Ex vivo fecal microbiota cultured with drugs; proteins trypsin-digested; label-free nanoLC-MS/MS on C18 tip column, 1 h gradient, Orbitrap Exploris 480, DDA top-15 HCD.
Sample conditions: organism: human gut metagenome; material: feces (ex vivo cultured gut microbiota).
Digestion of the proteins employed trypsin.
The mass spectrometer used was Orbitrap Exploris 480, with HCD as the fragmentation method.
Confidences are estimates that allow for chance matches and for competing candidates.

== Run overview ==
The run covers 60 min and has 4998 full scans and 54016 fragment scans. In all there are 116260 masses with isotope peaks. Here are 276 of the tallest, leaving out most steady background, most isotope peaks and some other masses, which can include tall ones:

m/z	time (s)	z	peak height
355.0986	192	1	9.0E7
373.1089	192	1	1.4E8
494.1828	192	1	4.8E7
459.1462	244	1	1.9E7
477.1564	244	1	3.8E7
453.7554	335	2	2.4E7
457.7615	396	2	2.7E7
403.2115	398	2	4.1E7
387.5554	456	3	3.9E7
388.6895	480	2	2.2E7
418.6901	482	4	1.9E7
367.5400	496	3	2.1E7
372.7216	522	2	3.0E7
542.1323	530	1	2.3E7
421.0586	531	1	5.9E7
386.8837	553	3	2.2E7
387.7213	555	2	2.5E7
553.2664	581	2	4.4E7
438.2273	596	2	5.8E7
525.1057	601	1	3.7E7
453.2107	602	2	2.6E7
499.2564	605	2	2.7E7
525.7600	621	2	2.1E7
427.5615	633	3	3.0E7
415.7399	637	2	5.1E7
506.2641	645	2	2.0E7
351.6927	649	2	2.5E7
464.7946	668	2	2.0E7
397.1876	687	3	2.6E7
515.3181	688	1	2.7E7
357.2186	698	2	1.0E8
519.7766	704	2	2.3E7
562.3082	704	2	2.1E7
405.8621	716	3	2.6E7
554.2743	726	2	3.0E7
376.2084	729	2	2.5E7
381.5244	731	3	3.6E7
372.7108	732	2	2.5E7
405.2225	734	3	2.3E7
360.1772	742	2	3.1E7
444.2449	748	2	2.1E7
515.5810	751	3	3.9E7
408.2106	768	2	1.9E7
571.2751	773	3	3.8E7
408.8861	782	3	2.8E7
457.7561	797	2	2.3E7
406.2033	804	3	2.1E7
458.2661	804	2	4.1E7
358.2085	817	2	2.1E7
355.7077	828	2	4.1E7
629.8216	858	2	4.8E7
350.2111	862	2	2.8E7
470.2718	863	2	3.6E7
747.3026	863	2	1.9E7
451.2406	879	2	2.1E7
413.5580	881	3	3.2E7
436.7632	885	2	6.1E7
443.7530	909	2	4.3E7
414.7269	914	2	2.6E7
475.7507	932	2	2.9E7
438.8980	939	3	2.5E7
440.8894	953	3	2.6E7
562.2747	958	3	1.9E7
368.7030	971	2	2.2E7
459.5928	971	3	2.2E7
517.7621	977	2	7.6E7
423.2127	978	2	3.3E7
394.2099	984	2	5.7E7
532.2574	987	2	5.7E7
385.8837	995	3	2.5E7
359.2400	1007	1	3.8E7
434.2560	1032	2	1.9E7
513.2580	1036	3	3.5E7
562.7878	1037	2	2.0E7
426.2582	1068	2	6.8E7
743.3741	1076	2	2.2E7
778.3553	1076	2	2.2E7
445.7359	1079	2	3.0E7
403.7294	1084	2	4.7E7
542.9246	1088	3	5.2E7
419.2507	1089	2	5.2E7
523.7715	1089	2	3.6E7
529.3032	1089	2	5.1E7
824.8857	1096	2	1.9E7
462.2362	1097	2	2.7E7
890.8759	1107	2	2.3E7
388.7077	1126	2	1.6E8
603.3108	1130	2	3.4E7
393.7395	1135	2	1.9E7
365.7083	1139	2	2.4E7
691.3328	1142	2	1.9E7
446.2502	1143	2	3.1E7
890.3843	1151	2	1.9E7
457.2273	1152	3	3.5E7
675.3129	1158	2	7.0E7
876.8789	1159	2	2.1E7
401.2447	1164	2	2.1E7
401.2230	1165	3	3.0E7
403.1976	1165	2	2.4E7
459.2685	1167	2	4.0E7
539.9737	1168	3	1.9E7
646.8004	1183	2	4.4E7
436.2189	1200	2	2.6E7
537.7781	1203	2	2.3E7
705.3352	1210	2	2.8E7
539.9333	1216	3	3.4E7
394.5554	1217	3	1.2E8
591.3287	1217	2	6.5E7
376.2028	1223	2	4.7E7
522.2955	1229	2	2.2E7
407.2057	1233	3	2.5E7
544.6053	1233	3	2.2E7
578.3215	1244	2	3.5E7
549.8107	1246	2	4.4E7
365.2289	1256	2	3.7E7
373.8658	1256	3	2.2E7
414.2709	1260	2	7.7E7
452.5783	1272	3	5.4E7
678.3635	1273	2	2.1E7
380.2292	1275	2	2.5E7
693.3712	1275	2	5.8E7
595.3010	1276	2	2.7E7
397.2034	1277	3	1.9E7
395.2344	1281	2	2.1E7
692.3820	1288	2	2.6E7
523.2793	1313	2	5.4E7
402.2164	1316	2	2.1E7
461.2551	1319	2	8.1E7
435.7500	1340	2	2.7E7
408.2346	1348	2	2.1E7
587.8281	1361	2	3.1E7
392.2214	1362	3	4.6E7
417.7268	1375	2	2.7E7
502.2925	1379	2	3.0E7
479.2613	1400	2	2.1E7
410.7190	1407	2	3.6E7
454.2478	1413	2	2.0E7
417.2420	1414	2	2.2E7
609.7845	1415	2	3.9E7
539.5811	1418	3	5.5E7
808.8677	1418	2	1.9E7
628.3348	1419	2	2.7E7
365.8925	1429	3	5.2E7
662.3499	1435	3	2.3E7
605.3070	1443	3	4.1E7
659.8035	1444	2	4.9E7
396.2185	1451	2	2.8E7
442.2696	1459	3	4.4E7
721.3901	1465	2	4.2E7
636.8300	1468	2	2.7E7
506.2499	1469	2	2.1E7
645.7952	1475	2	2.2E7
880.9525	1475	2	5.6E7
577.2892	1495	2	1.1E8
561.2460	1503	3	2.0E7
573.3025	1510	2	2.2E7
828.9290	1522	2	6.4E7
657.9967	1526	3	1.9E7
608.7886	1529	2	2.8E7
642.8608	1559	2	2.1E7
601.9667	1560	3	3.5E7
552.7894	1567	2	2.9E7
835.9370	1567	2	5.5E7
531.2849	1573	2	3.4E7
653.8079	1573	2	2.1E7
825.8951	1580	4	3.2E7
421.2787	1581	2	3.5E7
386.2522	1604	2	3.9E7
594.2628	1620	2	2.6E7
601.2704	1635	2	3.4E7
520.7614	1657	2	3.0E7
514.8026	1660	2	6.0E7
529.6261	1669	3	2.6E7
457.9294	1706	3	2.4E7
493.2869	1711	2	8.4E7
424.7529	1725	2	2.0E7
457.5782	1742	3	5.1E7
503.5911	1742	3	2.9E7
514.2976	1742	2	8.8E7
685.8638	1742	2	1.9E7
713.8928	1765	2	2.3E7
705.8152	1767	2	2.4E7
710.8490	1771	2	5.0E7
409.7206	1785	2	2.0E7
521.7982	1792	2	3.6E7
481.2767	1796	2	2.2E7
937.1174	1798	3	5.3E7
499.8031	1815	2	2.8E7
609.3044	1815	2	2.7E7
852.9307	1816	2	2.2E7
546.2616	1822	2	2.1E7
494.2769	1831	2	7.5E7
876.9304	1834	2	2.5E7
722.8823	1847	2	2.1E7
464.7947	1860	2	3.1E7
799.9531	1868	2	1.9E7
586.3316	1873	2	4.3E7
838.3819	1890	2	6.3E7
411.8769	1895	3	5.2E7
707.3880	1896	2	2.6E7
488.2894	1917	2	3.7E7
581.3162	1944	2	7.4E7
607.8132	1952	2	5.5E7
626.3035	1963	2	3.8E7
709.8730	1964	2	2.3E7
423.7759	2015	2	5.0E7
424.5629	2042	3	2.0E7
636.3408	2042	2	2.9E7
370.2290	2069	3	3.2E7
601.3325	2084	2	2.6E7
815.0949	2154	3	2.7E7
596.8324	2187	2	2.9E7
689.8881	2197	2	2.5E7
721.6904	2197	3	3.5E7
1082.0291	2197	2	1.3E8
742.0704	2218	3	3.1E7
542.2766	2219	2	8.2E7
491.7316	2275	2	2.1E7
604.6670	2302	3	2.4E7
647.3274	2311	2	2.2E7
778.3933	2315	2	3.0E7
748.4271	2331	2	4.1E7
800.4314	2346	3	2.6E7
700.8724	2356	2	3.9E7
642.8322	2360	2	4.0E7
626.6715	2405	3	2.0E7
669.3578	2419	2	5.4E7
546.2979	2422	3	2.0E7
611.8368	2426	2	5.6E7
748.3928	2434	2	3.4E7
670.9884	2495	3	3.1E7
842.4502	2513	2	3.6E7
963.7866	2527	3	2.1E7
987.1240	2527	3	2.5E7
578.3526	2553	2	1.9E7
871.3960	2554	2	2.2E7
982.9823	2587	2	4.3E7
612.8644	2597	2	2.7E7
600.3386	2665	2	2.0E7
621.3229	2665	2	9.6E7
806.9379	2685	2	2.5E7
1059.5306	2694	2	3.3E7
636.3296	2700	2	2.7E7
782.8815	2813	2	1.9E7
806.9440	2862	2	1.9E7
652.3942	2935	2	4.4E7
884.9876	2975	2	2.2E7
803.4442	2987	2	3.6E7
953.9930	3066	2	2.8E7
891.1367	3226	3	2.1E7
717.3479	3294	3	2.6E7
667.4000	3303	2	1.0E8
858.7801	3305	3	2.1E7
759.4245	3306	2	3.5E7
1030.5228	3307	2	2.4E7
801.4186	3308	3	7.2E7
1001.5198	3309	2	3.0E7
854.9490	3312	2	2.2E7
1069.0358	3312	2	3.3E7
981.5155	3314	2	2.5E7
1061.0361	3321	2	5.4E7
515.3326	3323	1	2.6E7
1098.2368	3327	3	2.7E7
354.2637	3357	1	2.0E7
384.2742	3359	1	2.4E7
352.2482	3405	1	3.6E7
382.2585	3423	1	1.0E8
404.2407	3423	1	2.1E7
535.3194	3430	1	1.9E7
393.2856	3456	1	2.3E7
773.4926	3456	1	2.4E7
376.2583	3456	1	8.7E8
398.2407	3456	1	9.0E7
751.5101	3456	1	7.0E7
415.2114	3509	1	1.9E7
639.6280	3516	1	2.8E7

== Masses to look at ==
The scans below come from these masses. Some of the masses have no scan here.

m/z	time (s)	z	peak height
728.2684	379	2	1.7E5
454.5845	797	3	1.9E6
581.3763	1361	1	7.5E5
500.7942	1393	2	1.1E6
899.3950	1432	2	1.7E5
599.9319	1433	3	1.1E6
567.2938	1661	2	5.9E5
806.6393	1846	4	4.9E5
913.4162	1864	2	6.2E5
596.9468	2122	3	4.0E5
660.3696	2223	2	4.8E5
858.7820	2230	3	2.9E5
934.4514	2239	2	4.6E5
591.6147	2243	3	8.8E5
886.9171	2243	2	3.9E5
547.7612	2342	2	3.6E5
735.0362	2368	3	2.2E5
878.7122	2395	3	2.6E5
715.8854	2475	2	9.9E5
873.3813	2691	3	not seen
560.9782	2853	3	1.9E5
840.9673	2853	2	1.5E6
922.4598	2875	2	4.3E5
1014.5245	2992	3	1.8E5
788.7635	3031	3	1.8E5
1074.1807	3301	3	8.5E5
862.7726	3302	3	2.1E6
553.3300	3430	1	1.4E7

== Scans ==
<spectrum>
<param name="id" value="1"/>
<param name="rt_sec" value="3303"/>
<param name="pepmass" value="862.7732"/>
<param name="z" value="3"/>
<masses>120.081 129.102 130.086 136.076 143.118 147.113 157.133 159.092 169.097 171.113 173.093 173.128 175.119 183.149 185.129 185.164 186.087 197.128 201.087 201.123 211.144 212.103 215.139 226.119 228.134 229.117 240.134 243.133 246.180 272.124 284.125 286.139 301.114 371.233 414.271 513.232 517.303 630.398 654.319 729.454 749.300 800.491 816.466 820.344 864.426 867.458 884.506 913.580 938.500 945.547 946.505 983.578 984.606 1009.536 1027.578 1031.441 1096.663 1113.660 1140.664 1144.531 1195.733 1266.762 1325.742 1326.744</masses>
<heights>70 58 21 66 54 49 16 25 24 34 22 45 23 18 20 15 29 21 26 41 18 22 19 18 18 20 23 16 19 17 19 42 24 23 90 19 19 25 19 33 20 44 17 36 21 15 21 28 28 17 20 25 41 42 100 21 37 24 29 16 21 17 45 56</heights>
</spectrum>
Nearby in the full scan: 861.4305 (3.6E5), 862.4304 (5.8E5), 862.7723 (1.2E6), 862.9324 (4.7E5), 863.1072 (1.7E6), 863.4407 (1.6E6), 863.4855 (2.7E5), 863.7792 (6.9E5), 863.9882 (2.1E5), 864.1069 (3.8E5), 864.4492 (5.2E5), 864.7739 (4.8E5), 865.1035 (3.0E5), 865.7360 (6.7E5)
Putative IDs:
1. AVGDEGGYAPNLGSNAEALAVIAEAVK (0.99)
Ion assignments: 129.102 (y1-H2O), 130.086 (y1-NH3), 136.076 (Imm-Y), 143.118 (a2), 147.113 (y1), 171.113 (b2), 228.134 (b3), 246.180 (y2), 272.124 (int VGD), 517.303 (y5), 729.454 (y7), 749.300 (b8), 800.491 (y8), 820.344 (b9), 913.580 (y9), 984.606 (y10), 1031.441 (b11), 1113.660 (y11), 1144.531 (b12)

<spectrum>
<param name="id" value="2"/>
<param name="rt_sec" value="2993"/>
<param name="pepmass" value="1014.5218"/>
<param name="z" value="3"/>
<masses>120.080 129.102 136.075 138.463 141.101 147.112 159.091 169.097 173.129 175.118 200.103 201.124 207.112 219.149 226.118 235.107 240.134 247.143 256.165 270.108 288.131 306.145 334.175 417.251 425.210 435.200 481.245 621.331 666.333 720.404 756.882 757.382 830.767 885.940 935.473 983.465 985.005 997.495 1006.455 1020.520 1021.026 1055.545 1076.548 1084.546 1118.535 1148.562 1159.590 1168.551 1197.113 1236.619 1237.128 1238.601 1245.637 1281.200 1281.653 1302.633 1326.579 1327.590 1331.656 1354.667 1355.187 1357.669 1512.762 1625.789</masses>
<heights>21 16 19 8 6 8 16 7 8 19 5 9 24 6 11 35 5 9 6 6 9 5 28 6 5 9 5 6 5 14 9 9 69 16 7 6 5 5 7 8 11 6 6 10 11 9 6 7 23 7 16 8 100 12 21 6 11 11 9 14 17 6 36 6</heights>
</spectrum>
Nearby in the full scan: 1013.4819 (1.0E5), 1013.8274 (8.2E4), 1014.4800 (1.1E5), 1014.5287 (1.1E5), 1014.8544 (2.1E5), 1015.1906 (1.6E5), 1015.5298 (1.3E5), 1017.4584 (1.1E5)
Putative IDs:
1. SFVFAPPQQAVVPVQDETYSYFPIRR (0.90)
Ion assignments: 120.080 (Imm-F), 136.075 (Imm-Y), 141.101 (int AP-CO), 169.097 (int AP), 175.118 (y1), 200.103 (int QA), 207.112 (a2), 219.149 (int FV-CO), 226.118 (int PQ), 235.107 (b2), 247.143 (int FV), 334.175 (b3), 425.210 (int PQQA), 481.245 (b4), 621.331 (int PPQQAV), 666.333 (y10²⁺), 885.940 (y14²⁺), 935.473 (y15²⁺), 985.005 (y16²⁺), 1020.520 (y17²⁺), 1021.026 (y17²⁺+i), 1084.546 (y18²⁺), 1197.113 (y20²⁺), 1236.619 (y21-H2O²⁺), 1237.128 (y21-NH3²⁺), 1245.637 (y21²⁺), 1331.656 (y10), 1354.667 (y23²⁺)

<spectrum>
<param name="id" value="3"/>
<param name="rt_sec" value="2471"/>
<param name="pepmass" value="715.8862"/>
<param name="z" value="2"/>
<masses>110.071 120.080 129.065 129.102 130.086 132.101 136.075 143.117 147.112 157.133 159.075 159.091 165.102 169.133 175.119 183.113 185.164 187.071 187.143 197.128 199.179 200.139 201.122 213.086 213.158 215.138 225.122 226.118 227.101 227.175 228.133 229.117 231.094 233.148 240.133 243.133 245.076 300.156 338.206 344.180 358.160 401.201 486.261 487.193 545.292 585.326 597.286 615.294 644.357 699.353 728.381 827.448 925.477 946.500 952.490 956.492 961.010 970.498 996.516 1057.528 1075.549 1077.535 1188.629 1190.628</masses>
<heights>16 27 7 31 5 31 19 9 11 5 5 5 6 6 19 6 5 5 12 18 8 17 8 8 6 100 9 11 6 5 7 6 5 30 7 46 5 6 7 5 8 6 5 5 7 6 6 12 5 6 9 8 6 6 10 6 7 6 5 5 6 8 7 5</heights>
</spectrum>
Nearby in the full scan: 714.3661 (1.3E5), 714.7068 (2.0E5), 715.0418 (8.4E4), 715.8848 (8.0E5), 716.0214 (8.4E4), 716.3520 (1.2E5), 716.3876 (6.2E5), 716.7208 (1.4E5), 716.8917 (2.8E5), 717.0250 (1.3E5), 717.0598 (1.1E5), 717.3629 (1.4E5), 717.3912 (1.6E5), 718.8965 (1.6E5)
Putative IDs:
1. EILEDEKLVETI (0.99)
Ion assignments: 132.101 (y1), 215.138 (a2), 225.122 (b2-H2O), 233.148 (y2), 243.133 (b2), 338.206 (b3-H2O), 344.180 (y3-H2O), 358.160 (int LED), 946.500 (y8), 952.490 (b8-H2O), 970.498 (b8), 1057.528 (y9-H2O), 1075.549 (y9), 1188.629 (y10)

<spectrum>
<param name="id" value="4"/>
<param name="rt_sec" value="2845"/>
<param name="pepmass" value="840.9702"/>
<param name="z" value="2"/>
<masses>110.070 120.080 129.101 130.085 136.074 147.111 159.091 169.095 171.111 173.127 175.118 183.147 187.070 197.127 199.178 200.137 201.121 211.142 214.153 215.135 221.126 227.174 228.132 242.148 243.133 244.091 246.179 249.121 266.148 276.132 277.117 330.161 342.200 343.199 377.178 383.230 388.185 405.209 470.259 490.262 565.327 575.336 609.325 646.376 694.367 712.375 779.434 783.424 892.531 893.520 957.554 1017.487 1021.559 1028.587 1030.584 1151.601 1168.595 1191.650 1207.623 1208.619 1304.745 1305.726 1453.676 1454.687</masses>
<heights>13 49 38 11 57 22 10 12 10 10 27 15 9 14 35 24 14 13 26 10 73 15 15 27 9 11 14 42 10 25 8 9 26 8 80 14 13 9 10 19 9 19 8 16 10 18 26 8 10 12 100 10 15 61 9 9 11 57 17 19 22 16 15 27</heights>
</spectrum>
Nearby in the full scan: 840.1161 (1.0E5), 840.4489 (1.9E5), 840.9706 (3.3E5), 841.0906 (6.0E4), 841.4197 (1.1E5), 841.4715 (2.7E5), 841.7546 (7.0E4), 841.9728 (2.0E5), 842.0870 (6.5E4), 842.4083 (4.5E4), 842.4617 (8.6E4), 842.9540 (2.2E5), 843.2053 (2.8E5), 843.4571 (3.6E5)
Putative IDs:
1. TFQLYAPTIASIEVK (0.90)
Ion assignments: 120.080 (Imm-F), 129.101 (y1-H2O), 130.085 (y1-NH3), 136.074 (Imm-Y), 147.111 (y1), 169.095 (int AP), 173.127 (int SI-CO), 197.127 (int TI-H2O), 201.121 (int SI), 214.153 (int QL-CO), 215.135 (int TI), 221.126 (a2), 242.148 (int QL), 243.133 (int IE), 246.179 (y2), 249.121 (b2), 276.132 (int FQ), 330.161 (int SIE), 377.178 (b3), 405.209 (int QLY), 470.259 (int PTIAS), 490.262 (b4), 575.336 (y5), 646.376 (y6), 957.554 (y9), 1028.587 (y10), 1191.650 (y11), 1304.745 (y12)
Probable co-eluting peptide: LIDMGEEIGLATVYR [z=2] - 175.118 (y1), 227.174 (b2), 342.200 (b3), 779.434 (y7), 1021.559 (y9), 1207.623 (y11)

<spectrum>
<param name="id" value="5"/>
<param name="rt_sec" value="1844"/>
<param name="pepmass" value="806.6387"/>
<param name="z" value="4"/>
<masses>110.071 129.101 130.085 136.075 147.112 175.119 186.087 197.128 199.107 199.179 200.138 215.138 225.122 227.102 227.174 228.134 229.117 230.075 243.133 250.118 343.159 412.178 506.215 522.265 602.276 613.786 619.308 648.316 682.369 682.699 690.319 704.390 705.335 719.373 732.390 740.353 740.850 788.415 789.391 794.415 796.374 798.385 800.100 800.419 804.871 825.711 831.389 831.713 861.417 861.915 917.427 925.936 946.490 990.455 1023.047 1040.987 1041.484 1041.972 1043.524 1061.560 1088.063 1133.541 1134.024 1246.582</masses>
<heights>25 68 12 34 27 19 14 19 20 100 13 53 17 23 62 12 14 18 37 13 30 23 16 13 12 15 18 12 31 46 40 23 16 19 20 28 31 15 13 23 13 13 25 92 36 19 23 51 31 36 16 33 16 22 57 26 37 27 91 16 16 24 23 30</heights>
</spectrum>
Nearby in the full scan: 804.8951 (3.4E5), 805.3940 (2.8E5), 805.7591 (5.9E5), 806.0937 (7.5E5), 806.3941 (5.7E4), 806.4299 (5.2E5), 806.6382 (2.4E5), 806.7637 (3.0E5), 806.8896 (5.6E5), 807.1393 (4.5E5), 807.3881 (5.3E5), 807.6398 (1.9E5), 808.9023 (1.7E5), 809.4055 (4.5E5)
Putative IDs:
1. LIIDNYPEGQTEELEANNHPQKPEMGTR (0.90)
Ion assignments: 110.071 (Imm-H), 136.075 (Imm-Y), 175.119 (y1), 186.087 (int GQ), 199.107 (int PE-CO), 199.179 (a2), 215.138 (int EL-CO), 225.122 (int EL-H2O), 227.102 (int PE), 227.174 (b2), 229.117 (int ID), 230.075 (int DN), 243.133 (int EL), 343.159 (int IDN), 412.178 (int PEGQ), 522.265 (y9²⁺), 690.319 (y6), 704.390 (a6), 732.390 (b6), 740.353 (y13²⁺), 740.850 (y13²⁺+i), 796.374 (y14-NH3²⁺), 800.419 (y7-H2O), 804.871 (y14²⁺), 831.389 (y22³⁺), 861.417 (y15²⁺), 861.915 (y15²⁺+i), 917.427 (y16-NH3²⁺), 925.936 (y16²⁺), 946.490 (y8), 990.455 (y17²⁺), 1040.987 (y18²⁺), 1041.484 (y18²⁺+i), 1043.524 (y9), 1133.541 (y20²⁺), 1246.582 (y22²⁺)

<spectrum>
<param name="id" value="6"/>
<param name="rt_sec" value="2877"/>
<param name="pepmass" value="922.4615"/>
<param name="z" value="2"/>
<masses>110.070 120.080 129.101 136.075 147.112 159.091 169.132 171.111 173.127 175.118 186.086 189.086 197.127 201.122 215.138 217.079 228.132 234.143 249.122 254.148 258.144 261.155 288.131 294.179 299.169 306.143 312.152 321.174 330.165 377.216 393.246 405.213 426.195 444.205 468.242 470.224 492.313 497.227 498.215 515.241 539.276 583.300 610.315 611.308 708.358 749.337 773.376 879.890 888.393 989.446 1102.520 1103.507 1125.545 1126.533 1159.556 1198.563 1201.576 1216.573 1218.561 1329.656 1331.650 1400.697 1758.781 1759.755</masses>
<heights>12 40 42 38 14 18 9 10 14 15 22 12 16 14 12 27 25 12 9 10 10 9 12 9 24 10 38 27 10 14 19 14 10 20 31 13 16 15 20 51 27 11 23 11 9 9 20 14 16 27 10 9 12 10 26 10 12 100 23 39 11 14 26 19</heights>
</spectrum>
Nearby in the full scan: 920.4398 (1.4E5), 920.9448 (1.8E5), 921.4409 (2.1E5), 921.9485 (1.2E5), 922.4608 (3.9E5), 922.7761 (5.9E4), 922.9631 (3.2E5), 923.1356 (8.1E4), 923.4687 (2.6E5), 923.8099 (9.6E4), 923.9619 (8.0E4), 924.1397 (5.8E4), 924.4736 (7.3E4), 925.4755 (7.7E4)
Putative IDs:
1. DTLNALGGLTDYAAFSSK (0.99)
Ion assignments: 120.080 (Imm-F), 129.101 (y1-H2O), 136.075 (Imm-Y), 147.112 (y1), 171.111 (int LG), 186.086 (int NA), 189.086 (a2), 197.127 (int TL-H2O), 215.138 (int TL), 217.079 (b2), 228.132 (int LN), 234.143 (y2), 299.169 (int LNA), 306.143 (int YAA), 312.152 (b3-H2O), 321.174 (y3), 330.165 (b3), 426.195 (b4-H2O), 444.205 (b4), 468.242 (y4), 497.227 (b5-H2O), 498.215 (b5-NH3), 515.241 (b5), 539.276 (y5), 610.315 (y6), 773.376 (y7), 888.393 (y8), 989.446 (y9), 1102.520 (y10), 1159.556 (y11), 1198.563 (y12-H2O), 1216.573 (y12), 1329.656 (y13), 1400.697 (y14)

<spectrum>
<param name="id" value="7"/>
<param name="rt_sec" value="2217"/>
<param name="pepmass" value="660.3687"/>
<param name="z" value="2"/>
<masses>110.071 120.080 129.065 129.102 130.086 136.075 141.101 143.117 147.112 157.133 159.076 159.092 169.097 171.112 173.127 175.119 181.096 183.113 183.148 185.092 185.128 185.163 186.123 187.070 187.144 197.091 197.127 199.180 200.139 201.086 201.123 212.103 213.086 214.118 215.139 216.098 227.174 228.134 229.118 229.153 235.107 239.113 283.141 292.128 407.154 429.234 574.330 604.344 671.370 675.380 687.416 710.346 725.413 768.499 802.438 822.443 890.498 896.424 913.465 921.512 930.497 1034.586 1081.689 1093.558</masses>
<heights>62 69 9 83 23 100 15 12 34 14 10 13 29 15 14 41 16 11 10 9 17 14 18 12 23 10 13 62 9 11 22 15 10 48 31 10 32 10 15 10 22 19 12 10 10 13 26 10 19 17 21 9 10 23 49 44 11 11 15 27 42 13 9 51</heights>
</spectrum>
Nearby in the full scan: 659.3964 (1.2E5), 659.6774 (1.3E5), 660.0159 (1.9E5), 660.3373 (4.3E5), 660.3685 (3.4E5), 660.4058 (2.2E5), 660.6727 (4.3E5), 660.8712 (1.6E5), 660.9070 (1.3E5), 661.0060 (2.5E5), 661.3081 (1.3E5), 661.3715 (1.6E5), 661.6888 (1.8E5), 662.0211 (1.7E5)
Putative IDs:
1. LLYQDLSLAQR (0.99)
Ion assignments: 136.075 (Imm-Y), 175.119 (y1), 199.180 (a2), 227.174 (b2), 407.154 (int YQD), 429.234 (int DLSL), 574.330 (y5), 687.416 (y6), 802.438 (y7), 913.465 (y8-NH3), 930.497 (y8), 1093.558 (y9)

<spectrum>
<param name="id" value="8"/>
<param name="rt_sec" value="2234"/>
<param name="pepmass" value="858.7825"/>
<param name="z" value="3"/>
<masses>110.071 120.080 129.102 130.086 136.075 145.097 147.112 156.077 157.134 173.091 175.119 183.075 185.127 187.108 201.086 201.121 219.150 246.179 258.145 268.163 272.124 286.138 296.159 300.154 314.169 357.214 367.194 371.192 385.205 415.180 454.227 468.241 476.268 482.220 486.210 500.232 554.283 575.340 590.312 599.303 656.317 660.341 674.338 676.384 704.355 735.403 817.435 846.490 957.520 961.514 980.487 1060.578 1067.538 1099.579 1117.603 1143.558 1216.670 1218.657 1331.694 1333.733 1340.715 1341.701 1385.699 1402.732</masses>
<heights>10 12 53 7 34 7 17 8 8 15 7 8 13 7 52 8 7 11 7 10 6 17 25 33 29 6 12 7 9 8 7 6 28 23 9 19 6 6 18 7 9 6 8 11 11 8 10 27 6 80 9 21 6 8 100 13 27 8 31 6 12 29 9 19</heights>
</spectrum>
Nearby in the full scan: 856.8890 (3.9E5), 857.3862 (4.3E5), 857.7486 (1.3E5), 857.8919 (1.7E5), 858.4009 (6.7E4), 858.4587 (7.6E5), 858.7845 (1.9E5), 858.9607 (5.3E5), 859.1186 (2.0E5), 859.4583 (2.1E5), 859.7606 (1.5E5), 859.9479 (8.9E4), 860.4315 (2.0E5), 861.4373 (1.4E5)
Putative IDs:
1. LGEDIAGSLQLQIEELAAAM[Oxidation]QEVK with an M+2 precursor (0.70)
Ion assignments: 129.102 (y1-H2O), 130.086 (y1-NH3), 147.112 (y1), 246.179 (y2), 300.154 (b3), 357.214 (y3-H2O), 415.180 (b4), 599.303 (b6), 656.317 (b7), 674.338 (y12²⁺)

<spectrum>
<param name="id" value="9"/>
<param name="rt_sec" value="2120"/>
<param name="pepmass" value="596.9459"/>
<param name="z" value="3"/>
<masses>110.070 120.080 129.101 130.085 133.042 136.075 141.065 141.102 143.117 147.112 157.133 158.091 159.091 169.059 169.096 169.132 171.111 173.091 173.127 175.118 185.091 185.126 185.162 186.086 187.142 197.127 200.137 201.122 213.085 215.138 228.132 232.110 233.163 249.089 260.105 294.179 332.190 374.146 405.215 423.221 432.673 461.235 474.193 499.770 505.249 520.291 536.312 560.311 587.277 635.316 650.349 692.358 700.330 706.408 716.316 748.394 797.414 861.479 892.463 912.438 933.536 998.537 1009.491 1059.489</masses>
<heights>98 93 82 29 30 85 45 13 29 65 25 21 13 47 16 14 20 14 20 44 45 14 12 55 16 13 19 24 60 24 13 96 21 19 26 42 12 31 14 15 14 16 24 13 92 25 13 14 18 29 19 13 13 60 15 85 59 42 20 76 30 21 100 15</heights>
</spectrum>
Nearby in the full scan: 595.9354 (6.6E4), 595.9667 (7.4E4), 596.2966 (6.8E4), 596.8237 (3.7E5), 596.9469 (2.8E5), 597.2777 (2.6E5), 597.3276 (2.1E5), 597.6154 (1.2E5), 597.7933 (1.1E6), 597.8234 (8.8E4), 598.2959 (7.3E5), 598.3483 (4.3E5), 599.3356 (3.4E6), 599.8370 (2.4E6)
Putative IDs:
1. M[Oxidation]EEEGAQHIIDLTMR (0.99)
Ion assignments: 110.070 (Imm-H), 158.091 (y1-NH3), 175.118 (y1), 213.085 (b2-CH4SO), 249.089 (a2), 499.770 (y8²⁺), 520.291 (y4), 635.316 (y5), 692.358 (y12²⁺), 748.394 (y6), 861.479 (y7), 998.537 (y8)
Probable co-eluting peptide: ANPDFNIEFK [z=2] - 147.112 (y1), 186.086 (b2), 294.179 (y2), 423.221 (y3), 650.349 (y5), 797.414 (y6), 912.438 (y7), 1009.491 (y8)

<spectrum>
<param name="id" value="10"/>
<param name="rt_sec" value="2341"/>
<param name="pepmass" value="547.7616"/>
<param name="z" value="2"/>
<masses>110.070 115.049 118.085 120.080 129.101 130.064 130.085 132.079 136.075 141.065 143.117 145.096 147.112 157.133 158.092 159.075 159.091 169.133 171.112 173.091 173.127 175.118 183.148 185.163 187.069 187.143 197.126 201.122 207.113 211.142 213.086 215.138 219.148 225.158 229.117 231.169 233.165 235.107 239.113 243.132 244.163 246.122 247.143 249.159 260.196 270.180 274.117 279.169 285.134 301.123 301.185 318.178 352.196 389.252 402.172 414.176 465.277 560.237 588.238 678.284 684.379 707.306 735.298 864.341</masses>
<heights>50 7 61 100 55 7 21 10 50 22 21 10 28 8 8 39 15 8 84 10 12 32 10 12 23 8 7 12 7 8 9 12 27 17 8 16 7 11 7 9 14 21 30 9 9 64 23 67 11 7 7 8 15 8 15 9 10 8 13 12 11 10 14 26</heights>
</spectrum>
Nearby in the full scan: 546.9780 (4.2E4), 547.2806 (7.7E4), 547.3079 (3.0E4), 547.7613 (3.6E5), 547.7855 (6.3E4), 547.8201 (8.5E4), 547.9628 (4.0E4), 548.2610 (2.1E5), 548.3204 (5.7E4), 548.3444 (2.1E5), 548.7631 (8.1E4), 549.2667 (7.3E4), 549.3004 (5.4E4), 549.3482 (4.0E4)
Putative IDs:
1. GETYHFELV (0.65)
Ion assignments: 110.070 (Imm-H), 118.085 (y1), 120.080 (Imm-F), 136.075 (Imm-Y), 159.075 (a2), 187.069 (b2), 231.169 (y2), 402.172 (int TYH), 414.176 (int HFE), 560.237 (a5), 588.238 (b5), 707.306 (a6), 735.298 (b6), 864.341 (b7)

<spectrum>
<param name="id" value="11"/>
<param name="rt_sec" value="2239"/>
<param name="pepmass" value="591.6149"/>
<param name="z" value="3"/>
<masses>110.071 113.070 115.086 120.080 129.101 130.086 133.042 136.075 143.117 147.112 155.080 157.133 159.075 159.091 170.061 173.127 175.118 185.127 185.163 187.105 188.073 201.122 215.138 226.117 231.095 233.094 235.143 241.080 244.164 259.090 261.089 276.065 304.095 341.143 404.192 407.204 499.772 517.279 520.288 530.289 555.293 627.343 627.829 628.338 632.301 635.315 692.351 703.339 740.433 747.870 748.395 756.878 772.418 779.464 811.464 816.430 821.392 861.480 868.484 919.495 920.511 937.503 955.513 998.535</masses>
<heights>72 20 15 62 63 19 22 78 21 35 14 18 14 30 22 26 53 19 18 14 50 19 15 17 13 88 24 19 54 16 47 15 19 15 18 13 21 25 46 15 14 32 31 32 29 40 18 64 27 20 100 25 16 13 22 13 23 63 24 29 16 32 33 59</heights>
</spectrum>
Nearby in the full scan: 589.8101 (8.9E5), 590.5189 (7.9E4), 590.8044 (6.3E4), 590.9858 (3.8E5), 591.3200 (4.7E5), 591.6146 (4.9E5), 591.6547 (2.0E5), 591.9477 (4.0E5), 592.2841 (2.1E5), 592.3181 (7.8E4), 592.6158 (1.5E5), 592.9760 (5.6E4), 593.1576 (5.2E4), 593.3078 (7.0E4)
Compared with scan 9, this peptide measures about 15.99 Da lighter. Shared peaks include scan 9's y1, y4, y5, y6, y7, y8, y8²⁺ and y12²⁺.
Putative IDs:
1. MEEEGAQHIIDLTMR (0.99)
Ion assignments: 110.071 (Imm-H), 175.118 (y1), 233.094 (a2), 261.089 (b2), 407.204 (y3), 499.772 (y8²⁺), 520.288 (y4), 555.293 (y9-NH3²⁺), 627.829 (y11²⁺), 635.315 (y5), 692.351 (y12²⁺), 747.870 (y13-H2O²⁺), 748.395 (y6), 756.878 (y13²⁺), 821.392 (y14²⁺), 861.480 (y7), 998.535 (y8)

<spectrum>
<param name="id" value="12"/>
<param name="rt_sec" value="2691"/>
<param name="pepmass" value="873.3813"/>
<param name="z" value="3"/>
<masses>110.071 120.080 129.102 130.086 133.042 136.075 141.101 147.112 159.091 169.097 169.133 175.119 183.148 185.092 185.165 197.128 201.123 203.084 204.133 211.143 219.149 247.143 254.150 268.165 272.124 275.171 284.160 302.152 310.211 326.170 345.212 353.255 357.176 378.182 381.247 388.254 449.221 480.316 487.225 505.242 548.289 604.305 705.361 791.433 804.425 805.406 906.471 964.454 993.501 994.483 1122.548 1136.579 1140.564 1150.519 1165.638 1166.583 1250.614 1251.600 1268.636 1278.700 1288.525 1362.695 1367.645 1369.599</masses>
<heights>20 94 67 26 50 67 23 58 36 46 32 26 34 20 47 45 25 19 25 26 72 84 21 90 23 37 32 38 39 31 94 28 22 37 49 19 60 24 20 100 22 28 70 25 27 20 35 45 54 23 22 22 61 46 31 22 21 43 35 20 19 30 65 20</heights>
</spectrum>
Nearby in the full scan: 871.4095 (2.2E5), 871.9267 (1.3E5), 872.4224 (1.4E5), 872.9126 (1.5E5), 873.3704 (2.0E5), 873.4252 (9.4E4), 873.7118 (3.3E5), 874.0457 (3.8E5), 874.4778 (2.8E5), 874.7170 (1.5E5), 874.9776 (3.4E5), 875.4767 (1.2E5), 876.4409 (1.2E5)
Putative IDs:
1. FVMAVSPLDC[Carbamidomethyl]MGC[Carbamidomethyl]GEC[Carbamidomethyl]VTVC[Carbamidomethyl]PTK (0.99)
Ion assignments: 120.080 (Imm-F), 129.102 (y1-H2O), 130.086 (y1-NH3), 133.042 (Imm-C(cam)), 147.112 (y1), 219.149 (a2), 247.143 (b2), 284.160 (int VSP), 302.152 (int VMA), 326.170 (int PLD), 345.212 (y3), 378.182 (b3), 449.221 (b4), 505.242 (y4), 548.289 (b5), 604.305 (y5), 705.361 (y6), 804.425 (y7), 964.454 (y8), 1150.519 (y10)

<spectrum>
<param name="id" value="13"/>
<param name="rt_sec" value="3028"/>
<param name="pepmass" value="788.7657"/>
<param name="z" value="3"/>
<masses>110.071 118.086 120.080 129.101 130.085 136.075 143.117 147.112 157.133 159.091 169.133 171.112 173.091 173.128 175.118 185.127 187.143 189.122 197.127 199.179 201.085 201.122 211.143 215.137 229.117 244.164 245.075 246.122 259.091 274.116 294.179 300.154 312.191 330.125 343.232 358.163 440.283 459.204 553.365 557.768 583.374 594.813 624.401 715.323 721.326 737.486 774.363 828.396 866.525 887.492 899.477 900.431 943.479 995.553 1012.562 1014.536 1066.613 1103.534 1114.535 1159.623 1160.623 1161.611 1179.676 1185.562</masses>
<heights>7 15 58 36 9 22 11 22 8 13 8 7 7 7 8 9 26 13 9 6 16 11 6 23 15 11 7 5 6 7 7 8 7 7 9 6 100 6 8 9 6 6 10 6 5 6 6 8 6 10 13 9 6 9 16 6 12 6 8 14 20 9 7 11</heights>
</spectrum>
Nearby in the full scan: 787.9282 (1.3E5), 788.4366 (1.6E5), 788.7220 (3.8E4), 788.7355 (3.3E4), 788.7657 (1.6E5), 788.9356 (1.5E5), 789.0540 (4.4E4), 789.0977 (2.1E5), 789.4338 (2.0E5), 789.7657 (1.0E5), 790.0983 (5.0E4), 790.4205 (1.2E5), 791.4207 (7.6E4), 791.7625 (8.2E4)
Putative IDs:
1. TLDEAGQLTNAAIAEELALPPVK (0.90)
Ion assignments: 129.101 (y1-H2O), 130.085 (y1-NH3), 147.112 (y1), 187.143 (a2), 197.127 (b2-H2O), 215.137 (b2), 294.179 (int PPV), 330.125 (int AEE), 343.232 (y3), 440.283 (y4), 459.204 (b4), 553.365 (y5), 624.401 (y6), 715.323 (b7), 737.486 (y7), 828.396 (b8), 866.525 (y8), 995.553 (y9), 1066.613 (y10), 1114.535 (b11), 1179.676 (y11), 1185.562 (b12)

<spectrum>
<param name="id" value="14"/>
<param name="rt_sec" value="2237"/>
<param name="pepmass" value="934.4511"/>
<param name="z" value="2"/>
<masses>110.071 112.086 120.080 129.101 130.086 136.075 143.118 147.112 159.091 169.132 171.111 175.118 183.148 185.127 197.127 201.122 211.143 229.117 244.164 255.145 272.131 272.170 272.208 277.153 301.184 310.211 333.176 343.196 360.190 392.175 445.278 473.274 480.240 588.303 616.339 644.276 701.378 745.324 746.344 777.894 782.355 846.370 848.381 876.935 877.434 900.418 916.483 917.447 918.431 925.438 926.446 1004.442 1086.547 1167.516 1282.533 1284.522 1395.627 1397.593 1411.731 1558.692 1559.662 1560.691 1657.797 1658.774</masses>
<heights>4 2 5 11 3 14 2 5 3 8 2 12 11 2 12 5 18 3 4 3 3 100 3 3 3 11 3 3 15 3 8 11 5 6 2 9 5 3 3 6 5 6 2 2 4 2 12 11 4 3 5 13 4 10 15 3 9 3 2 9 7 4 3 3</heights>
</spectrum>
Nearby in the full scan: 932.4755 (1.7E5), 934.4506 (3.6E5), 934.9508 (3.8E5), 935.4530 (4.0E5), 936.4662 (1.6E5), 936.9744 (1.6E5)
Putative IDs:
1. LPVYLDYSATTPC[Carbamidomethyl]DPR (0.99)
Ion assignments: 112.086 (Imm-R-NH3), 136.075 (Imm-Y), 169.132 (int PV-CO), 175.118 (y1), 183.148 (a2), 197.127 (int PV), 201.122 (int LD-CO), 211.143 (b2), 229.117 (int LD), 255.145 (y2-NH3), 272.170 (y2), 277.153 (int YL), 310.211 (b3), 360.190 (int PVY), 445.278 (a4), 473.274 (b4), 588.303 (int PVYLD), 644.276 (y5), 701.378 (b6), 745.324 (y6), 846.370 (y7), 925.438 (prec-H2O²⁺), 1004.442 (y9), 1167.516 (y10), 1282.533 (y11), 1395.627 (y12), 1558.692 (y13)

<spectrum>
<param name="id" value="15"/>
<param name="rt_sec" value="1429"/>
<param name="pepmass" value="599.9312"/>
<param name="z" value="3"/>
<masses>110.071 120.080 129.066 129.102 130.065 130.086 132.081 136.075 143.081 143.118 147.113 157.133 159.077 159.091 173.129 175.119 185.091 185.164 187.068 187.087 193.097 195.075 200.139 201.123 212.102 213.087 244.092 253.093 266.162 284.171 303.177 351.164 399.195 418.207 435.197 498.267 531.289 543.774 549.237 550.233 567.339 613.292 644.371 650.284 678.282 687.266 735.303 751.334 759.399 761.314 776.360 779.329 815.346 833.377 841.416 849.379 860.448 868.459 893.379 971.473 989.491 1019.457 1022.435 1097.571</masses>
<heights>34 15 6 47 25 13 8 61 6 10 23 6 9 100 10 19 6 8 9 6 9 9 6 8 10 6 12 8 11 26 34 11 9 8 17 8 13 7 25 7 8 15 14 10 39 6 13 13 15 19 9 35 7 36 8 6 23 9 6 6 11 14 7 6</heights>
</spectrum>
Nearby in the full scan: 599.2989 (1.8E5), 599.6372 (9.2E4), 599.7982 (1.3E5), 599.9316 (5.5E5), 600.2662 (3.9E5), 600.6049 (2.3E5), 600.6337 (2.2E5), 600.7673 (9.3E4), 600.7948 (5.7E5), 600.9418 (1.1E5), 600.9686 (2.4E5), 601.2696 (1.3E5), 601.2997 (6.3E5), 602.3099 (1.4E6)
Putative IDs:
1. RYDNETWGYDVDHK (0.99)
Ion assignments: 110.071 (Imm-H), 129.102 (y1-H2O), 130.086 (y1-NH3), 136.075 (Imm-Y), 147.113 (y1), 159.091 (Imm-W), 244.092 (int NE), 253.093 (int DH), 266.162 (y2-H2O), 284.171 (y2), 399.195 (y3), 435.197 (b3), 498.267 (y4), 549.237 (b4), 613.292 (y5), 650.284 (a5), 678.282 (b5), 751.334 (a6), 761.314 (b6-H2O), 776.360 (y6), 779.329 (b6), 833.377 (y7), 1019.457 (y8), 1022.435 (b8)

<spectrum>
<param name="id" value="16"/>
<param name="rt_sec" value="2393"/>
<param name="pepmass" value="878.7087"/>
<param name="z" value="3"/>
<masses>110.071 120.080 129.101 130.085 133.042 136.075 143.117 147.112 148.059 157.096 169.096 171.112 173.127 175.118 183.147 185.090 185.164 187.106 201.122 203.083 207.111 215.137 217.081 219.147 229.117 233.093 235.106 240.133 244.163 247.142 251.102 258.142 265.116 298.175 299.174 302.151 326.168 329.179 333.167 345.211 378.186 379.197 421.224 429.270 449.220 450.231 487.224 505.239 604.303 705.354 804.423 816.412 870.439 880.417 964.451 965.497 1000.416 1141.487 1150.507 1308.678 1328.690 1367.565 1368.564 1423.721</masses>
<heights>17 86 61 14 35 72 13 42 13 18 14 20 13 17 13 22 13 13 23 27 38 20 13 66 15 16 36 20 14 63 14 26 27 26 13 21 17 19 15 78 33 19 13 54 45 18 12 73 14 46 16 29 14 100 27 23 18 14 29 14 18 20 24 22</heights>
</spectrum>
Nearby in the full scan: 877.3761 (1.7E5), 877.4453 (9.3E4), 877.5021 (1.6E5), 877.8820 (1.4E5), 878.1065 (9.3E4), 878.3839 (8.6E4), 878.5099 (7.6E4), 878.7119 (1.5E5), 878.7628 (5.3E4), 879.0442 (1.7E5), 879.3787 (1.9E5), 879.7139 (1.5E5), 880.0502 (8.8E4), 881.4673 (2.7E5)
Compared with scan 12, the neutral mass is about 15.98 Da heavier. Shared peaks include scan 12's y1, y3, y4, y5, y6, y7, y8 and y10.
Putative IDs:
1. FVMAVSPLDC[Carbamidomethyl]M[Oxidation]GC[Carbamidomethyl]GEC[Carbamidomethyl]VTVC[Carbamidomethyl]PTK (0.99)
Ion assignments: 120.080 (Imm-F), 129.101 (y1-H2O), 130.085 (y1-NH3), 133.042 (Imm-C(cam)), 147.112 (y1), 219.147 (a2), 240.133 (int AVS-H2O), 247.142 (b2), 258.142 (int AVS), 298.175 (int SPL), 302.151 (int VMA), 326.168 (int PLD), 345.211 (y3), 378.186 (b3), 421.224 (a4), 449.220 (b4), 487.224 (y4-H2O), 505.239 (y4), 604.303 (y5), 705.354 (y6), 804.423 (y7), 964.451 (y8), 1150.507 (y10), 1367.565 (y12), 1368.564 (y12+i)

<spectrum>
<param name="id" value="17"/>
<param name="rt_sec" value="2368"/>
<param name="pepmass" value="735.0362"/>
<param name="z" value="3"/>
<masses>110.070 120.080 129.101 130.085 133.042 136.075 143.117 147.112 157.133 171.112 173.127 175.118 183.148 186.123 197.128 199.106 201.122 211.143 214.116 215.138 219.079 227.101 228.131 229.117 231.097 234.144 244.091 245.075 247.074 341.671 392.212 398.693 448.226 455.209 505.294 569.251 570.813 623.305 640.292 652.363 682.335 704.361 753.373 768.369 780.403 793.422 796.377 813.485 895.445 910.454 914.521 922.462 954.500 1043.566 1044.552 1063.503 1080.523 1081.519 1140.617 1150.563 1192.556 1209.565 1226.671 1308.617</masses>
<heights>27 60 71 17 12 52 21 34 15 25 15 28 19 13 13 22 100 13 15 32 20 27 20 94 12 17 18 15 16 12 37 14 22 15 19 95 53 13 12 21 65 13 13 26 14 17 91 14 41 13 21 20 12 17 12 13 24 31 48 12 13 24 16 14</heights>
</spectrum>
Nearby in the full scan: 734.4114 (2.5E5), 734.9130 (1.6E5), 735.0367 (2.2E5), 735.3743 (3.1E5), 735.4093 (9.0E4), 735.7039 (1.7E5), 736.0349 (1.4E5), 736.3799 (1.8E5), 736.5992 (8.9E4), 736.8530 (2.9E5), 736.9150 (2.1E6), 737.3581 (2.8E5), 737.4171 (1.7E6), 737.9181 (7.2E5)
Putative IDs: unknown

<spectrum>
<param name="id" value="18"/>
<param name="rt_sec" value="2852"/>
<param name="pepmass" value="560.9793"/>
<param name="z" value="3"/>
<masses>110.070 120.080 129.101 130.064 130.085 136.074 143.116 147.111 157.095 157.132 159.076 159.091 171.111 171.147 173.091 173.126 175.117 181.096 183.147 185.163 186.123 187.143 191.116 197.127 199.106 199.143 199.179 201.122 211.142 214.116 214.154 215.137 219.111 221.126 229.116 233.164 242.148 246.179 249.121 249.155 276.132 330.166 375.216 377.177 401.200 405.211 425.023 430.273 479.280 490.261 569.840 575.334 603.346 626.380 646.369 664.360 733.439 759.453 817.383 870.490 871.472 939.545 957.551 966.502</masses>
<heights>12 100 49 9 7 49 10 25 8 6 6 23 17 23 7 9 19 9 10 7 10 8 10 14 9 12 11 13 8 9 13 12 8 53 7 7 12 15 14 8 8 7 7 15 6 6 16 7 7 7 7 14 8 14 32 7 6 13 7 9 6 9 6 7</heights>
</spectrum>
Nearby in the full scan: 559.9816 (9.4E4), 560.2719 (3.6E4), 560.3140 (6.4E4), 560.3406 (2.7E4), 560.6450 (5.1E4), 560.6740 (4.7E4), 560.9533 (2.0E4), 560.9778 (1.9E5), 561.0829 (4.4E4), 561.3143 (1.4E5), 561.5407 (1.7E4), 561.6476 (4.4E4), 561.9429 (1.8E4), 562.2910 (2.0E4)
Same neutral mass as scan 4, at another charge and at about the same time. The peaks in common include that scan's b2, b3, b4, y1, y2, y5, y6 and y9.
Putative IDs:
1. TFQLYAPTIASIEVK (0.99)
Ion assignments: 120.080 (Imm-F), 129.101 (y1-H2O), 130.085 (y1-NH3), 136.074 (Imm-Y), 147.111 (y1), 159.076 (int AS), 171.111 (int PT-CO), 173.126 (int SI-CO), 181.096 (int PT-H2O), 187.143 (int TI-CO), 197.127 (int TI-H2O), 199.106 (int PT), 201.122 (int SI), 214.154 (int QL-CO), 215.137 (int TI), 221.126 (a2), 229.116 (int EV), 242.148 (int QL), 246.179 (y2), 249.121 (b2), 276.132 (int FQ), 375.216 (y3), 377.177 (b3), 401.200 (int ASIE), 405.211 (int QLY), 479.280 (y9²⁺), 490.261 (b4), 575.334 (y5), 646.369 (y6), 759.453 (y7), 939.545 (y9-H2O), 957.551 (y9)

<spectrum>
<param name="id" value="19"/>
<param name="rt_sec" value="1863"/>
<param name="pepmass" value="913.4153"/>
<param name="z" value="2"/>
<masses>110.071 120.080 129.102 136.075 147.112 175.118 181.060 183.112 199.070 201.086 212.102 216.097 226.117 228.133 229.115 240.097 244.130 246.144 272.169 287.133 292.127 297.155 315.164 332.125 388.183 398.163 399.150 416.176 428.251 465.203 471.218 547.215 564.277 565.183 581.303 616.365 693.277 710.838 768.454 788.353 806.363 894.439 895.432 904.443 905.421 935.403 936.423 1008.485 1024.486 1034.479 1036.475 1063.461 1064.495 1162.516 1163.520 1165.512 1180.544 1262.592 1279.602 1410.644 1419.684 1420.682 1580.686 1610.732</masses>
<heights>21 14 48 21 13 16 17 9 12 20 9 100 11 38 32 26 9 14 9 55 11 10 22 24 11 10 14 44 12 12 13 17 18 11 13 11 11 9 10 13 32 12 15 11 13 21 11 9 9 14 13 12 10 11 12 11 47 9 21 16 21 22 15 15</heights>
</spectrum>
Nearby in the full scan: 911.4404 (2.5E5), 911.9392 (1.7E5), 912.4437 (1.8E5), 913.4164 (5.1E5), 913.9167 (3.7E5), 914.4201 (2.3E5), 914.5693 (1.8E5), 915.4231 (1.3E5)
Putative IDs:
1. SQAEMVGDNYDKIEQV (0.99)
Ion assignments: 136.075 (Imm-Y), 199.070 (b2-NH3), 201.086 (int AE), 216.097 (b2), 228.133 (y2-H2O), 229.115 (y2-NH3), 244.130 (int DK), 246.144 (y2), 287.133 (b3), 332.125 (int AEM), 388.183 (a4), 398.163 (b4-H2O), 399.150 (b4-NH3), 416.176 (b4), 547.215 (b5), 616.365 (y5), 1008.485 (y8), 1163.520 (y10-NH3), 1180.544 (y10), 1262.592 (y11-NH3), 1279.602 (y11), 1410.644 (y12), 1580.686 (b14), 1610.732 (y14)

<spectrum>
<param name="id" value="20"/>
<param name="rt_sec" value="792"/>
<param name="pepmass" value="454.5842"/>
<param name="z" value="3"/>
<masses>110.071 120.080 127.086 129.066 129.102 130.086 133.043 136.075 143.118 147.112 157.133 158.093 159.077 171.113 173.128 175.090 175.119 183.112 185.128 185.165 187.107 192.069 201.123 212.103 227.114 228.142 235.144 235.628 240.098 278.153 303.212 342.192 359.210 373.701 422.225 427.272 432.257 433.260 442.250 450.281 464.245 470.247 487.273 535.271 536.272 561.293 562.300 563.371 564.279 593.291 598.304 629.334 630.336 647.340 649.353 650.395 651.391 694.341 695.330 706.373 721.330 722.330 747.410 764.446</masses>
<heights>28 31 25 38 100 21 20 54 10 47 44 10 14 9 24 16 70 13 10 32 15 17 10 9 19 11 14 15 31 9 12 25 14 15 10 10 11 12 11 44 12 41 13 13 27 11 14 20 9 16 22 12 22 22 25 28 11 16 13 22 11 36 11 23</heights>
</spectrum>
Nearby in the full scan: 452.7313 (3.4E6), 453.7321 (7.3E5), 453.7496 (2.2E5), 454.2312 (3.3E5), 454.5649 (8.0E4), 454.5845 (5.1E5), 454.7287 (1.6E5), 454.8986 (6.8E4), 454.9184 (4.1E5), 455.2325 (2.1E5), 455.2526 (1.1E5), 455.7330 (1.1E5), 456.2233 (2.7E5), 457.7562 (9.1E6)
Putative IDs:
1. RANQQNSLFKR (0.99)
Ion assignments: 120.080 (Imm-F), 158.093 (y1-NH3), 175.119 (y1), 227.114 (b4-NH3²⁺), 228.142 (b2), 235.628 (b4²⁺), 303.212 (y2), 342.192 (b3), 433.260 (y3-NH3), 442.250 (a4), 450.281 (y3), 470.247 (b4), 563.371 (y4), 598.304 (b5), 650.395 (y5), 694.341 (b6-H2O), 695.330 (b6-NH3), 747.410 (y6-NH3), 764.446 (y6)

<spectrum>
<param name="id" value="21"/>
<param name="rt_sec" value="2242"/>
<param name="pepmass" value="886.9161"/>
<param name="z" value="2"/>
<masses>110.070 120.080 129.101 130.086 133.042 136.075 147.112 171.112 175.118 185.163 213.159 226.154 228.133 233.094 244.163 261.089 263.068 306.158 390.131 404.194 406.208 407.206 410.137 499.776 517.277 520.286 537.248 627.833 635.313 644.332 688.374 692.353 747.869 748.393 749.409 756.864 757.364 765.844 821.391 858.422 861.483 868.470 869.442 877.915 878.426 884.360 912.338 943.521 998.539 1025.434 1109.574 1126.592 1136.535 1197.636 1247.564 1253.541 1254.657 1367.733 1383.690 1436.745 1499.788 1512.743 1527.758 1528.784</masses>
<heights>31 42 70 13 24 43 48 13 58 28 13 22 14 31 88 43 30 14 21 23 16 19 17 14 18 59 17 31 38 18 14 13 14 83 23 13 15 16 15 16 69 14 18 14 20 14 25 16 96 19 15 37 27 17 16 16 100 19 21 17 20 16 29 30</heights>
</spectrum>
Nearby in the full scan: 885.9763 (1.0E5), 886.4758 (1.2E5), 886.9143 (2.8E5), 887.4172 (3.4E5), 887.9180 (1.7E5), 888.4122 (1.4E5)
The same neutral mass as scan 11, at another charge and at about the same time. Shared peaks include that scan's y6, y7, y8, y8²⁺, y11²⁺, y12²⁺, y13²⁺ and y14²⁺.
Putative IDs:
1. MEEEGAQHIIDLTMR (0.99)
Ion assignments: 110.070 (Imm-H), 175.118 (y1), 233.094 (a2), 261.089 (b2), 306.158 (y2), 390.131 (b3), 407.206 (y3), 499.776 (y8²⁺), 520.286 (y4), 627.833 (y11²⁺), 635.313 (y5), 692.353 (y12²⁺), 747.869 (y13-H2O²⁺), 748.393 (y6), 756.864 (y13²⁺), 757.364 (y13²⁺+i), 821.391 (y14²⁺), 861.483 (y7), 877.915 (prec-H2O²⁺), 912.338 (b8), 998.539 (y8), 1025.434 (b9), 1109.574 (y9-NH3), 1126.592 (y9), 1197.636 (y10), 1253.541 (b11), 1254.657 (y11), 1383.690 (y12), 1512.743 (y13)

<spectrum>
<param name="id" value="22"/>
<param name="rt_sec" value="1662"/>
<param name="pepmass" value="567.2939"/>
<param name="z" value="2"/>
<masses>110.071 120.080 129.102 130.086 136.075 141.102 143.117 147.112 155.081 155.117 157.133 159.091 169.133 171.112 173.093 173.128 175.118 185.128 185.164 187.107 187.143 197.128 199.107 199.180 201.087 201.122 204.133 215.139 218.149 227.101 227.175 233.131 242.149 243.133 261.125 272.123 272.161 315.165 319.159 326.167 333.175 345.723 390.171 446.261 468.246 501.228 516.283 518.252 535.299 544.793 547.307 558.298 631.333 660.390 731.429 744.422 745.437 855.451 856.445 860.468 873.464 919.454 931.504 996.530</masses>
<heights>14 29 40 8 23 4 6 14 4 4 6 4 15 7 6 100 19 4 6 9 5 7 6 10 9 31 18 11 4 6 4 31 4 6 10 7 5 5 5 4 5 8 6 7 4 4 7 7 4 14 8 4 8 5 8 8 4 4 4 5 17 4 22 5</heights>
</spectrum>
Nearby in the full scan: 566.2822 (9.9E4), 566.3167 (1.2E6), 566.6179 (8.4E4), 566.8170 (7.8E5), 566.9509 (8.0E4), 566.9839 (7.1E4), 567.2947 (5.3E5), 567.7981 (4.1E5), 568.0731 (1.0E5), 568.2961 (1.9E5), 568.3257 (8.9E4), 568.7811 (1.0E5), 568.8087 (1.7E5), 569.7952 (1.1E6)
Putative IDs:
1. M[Oxidation]IELIQADGK (0.50)
2. M[Oxidation]IELLQADGK (0.50)
I/L variants: identical fragment masses.
Ion assignments for the first candidate: 129.102 (y1-H2O), 130.086 (y1-NH3), 147.112 (y1), 187.107 (y2-NH3), 197.128 (b2-CH4SO), 204.133 (y2), 233.131 (a2), 261.125 (b2), 319.159 (y3), 326.167 (b3-CH4SO), 390.171 (b3), 501.228 (y5-NH3), 518.252 (y5), 535.299 (prec-CH4SO²⁺), 631.333 (y6), 744.422 (y7), 855.451 (y8-H2O), 856.445 (y8-NH3), 873.464 (y8)
Probable co-eluting peptide: TVAEALTLEGK [z=2] - 201.122 (b2), 272.161 (b3), 333.175 (y3), 446.261 (y4), 547.307 (y5), 660.390 (y6), 731.429 (y7), 860.468 (y8), 931.504 (y9)

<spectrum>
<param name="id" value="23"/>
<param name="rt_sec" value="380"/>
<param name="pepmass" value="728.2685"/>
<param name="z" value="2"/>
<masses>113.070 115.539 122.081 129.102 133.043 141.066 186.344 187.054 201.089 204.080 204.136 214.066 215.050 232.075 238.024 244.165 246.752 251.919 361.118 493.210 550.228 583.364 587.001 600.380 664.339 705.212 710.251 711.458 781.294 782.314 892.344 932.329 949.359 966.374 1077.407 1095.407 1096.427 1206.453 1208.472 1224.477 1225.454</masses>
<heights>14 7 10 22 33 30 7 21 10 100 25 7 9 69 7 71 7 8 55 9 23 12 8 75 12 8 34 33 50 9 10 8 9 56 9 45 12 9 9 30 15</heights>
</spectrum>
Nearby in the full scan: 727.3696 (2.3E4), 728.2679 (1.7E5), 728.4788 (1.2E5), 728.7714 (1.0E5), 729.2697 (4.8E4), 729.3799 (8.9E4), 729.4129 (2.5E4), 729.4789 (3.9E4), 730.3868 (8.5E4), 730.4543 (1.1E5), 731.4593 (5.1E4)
Putative IDs:
1. C[Carbamidomethyl]AEEGQAC[Carbamidomethyl]GC[Carbamidomethyl]EGK (0.99)
Ion assignments: 129.102 (y1-H2O), 133.043 (a1), 201.089 (int AE), 204.080 (a2), 204.136 (y2), 214.066 (b2-H2O), 232.075 (b2), 361.118 (b3), 493.210 (y4), 550.228 (y5), 710.251 (y6), 781.294 (y7), 892.344 (y8-NH3), 949.359 (y9-NH3), 966.374 (y9), 1077.407 (y10-H2O), 1095.407 (y10), 1206.453 (y11-H2O), 1224.477 (y11)

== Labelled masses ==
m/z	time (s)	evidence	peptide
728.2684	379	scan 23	C[Carbamidomethyl]AEEGQAC[Carbamidomethyl]GC[Carbamidomethyl]EGK
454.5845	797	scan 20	RANQQNSLFKR
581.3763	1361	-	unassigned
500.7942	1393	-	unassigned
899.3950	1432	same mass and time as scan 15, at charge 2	RYDNETWGYDVDHK
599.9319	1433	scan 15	RYDNETWGYDVDHK
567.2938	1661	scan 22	M[Oxidation]IELIQADGK (I or L uncertain)
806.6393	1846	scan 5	LIIDNYPEGQTEELEANNHPQKPEMGTR
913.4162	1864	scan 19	SQAEMVGDNYDKIEQV
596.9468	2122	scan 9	M[Oxidation]EEEGAQHIIDLTMR
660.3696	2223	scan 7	LLYQDLSLAQR
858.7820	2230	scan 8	LGEDIAGSLQLQIEELAAAM[Oxidation]QEVK with an M+2 precursor (uncertain)
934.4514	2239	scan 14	LPVYLDYSATTPC[Carbamidomethyl]DPR
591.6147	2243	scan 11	MEEEGAQHIIDLTMR
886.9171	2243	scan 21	MEEEGAQHIIDLTMR
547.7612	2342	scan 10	GETYHFELV (uncertain)
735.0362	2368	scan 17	unassigned
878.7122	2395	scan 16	FVMAVSPLDC[Carbamidomethyl]M[Oxidation]GC[Carbamidomethyl]GEC[Carbamidomethyl]VTVC[Carbamidomethyl]PTK
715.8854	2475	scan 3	EILEDEKLVETI
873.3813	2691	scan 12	FVMAVSPLDC[Carbamidomethyl]MGC[Carbamidomethyl]GEC[Carbamidomethyl]VTVC[Carbamidomethyl]PTK
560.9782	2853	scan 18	TFQLYAPTIASIEVK
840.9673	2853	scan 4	TFQLYAPTIASIEVK
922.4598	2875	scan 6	DTLNALGGLTDYAAFSSK
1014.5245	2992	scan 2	SFVFAPPQQAVVPVQDETYSYFPIRR
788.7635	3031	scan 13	TLDEAGQLTNAAIAEELALPPVK
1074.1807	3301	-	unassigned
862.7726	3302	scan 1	AVGDEGGYAPNLGSNAEALAVIAEAVK
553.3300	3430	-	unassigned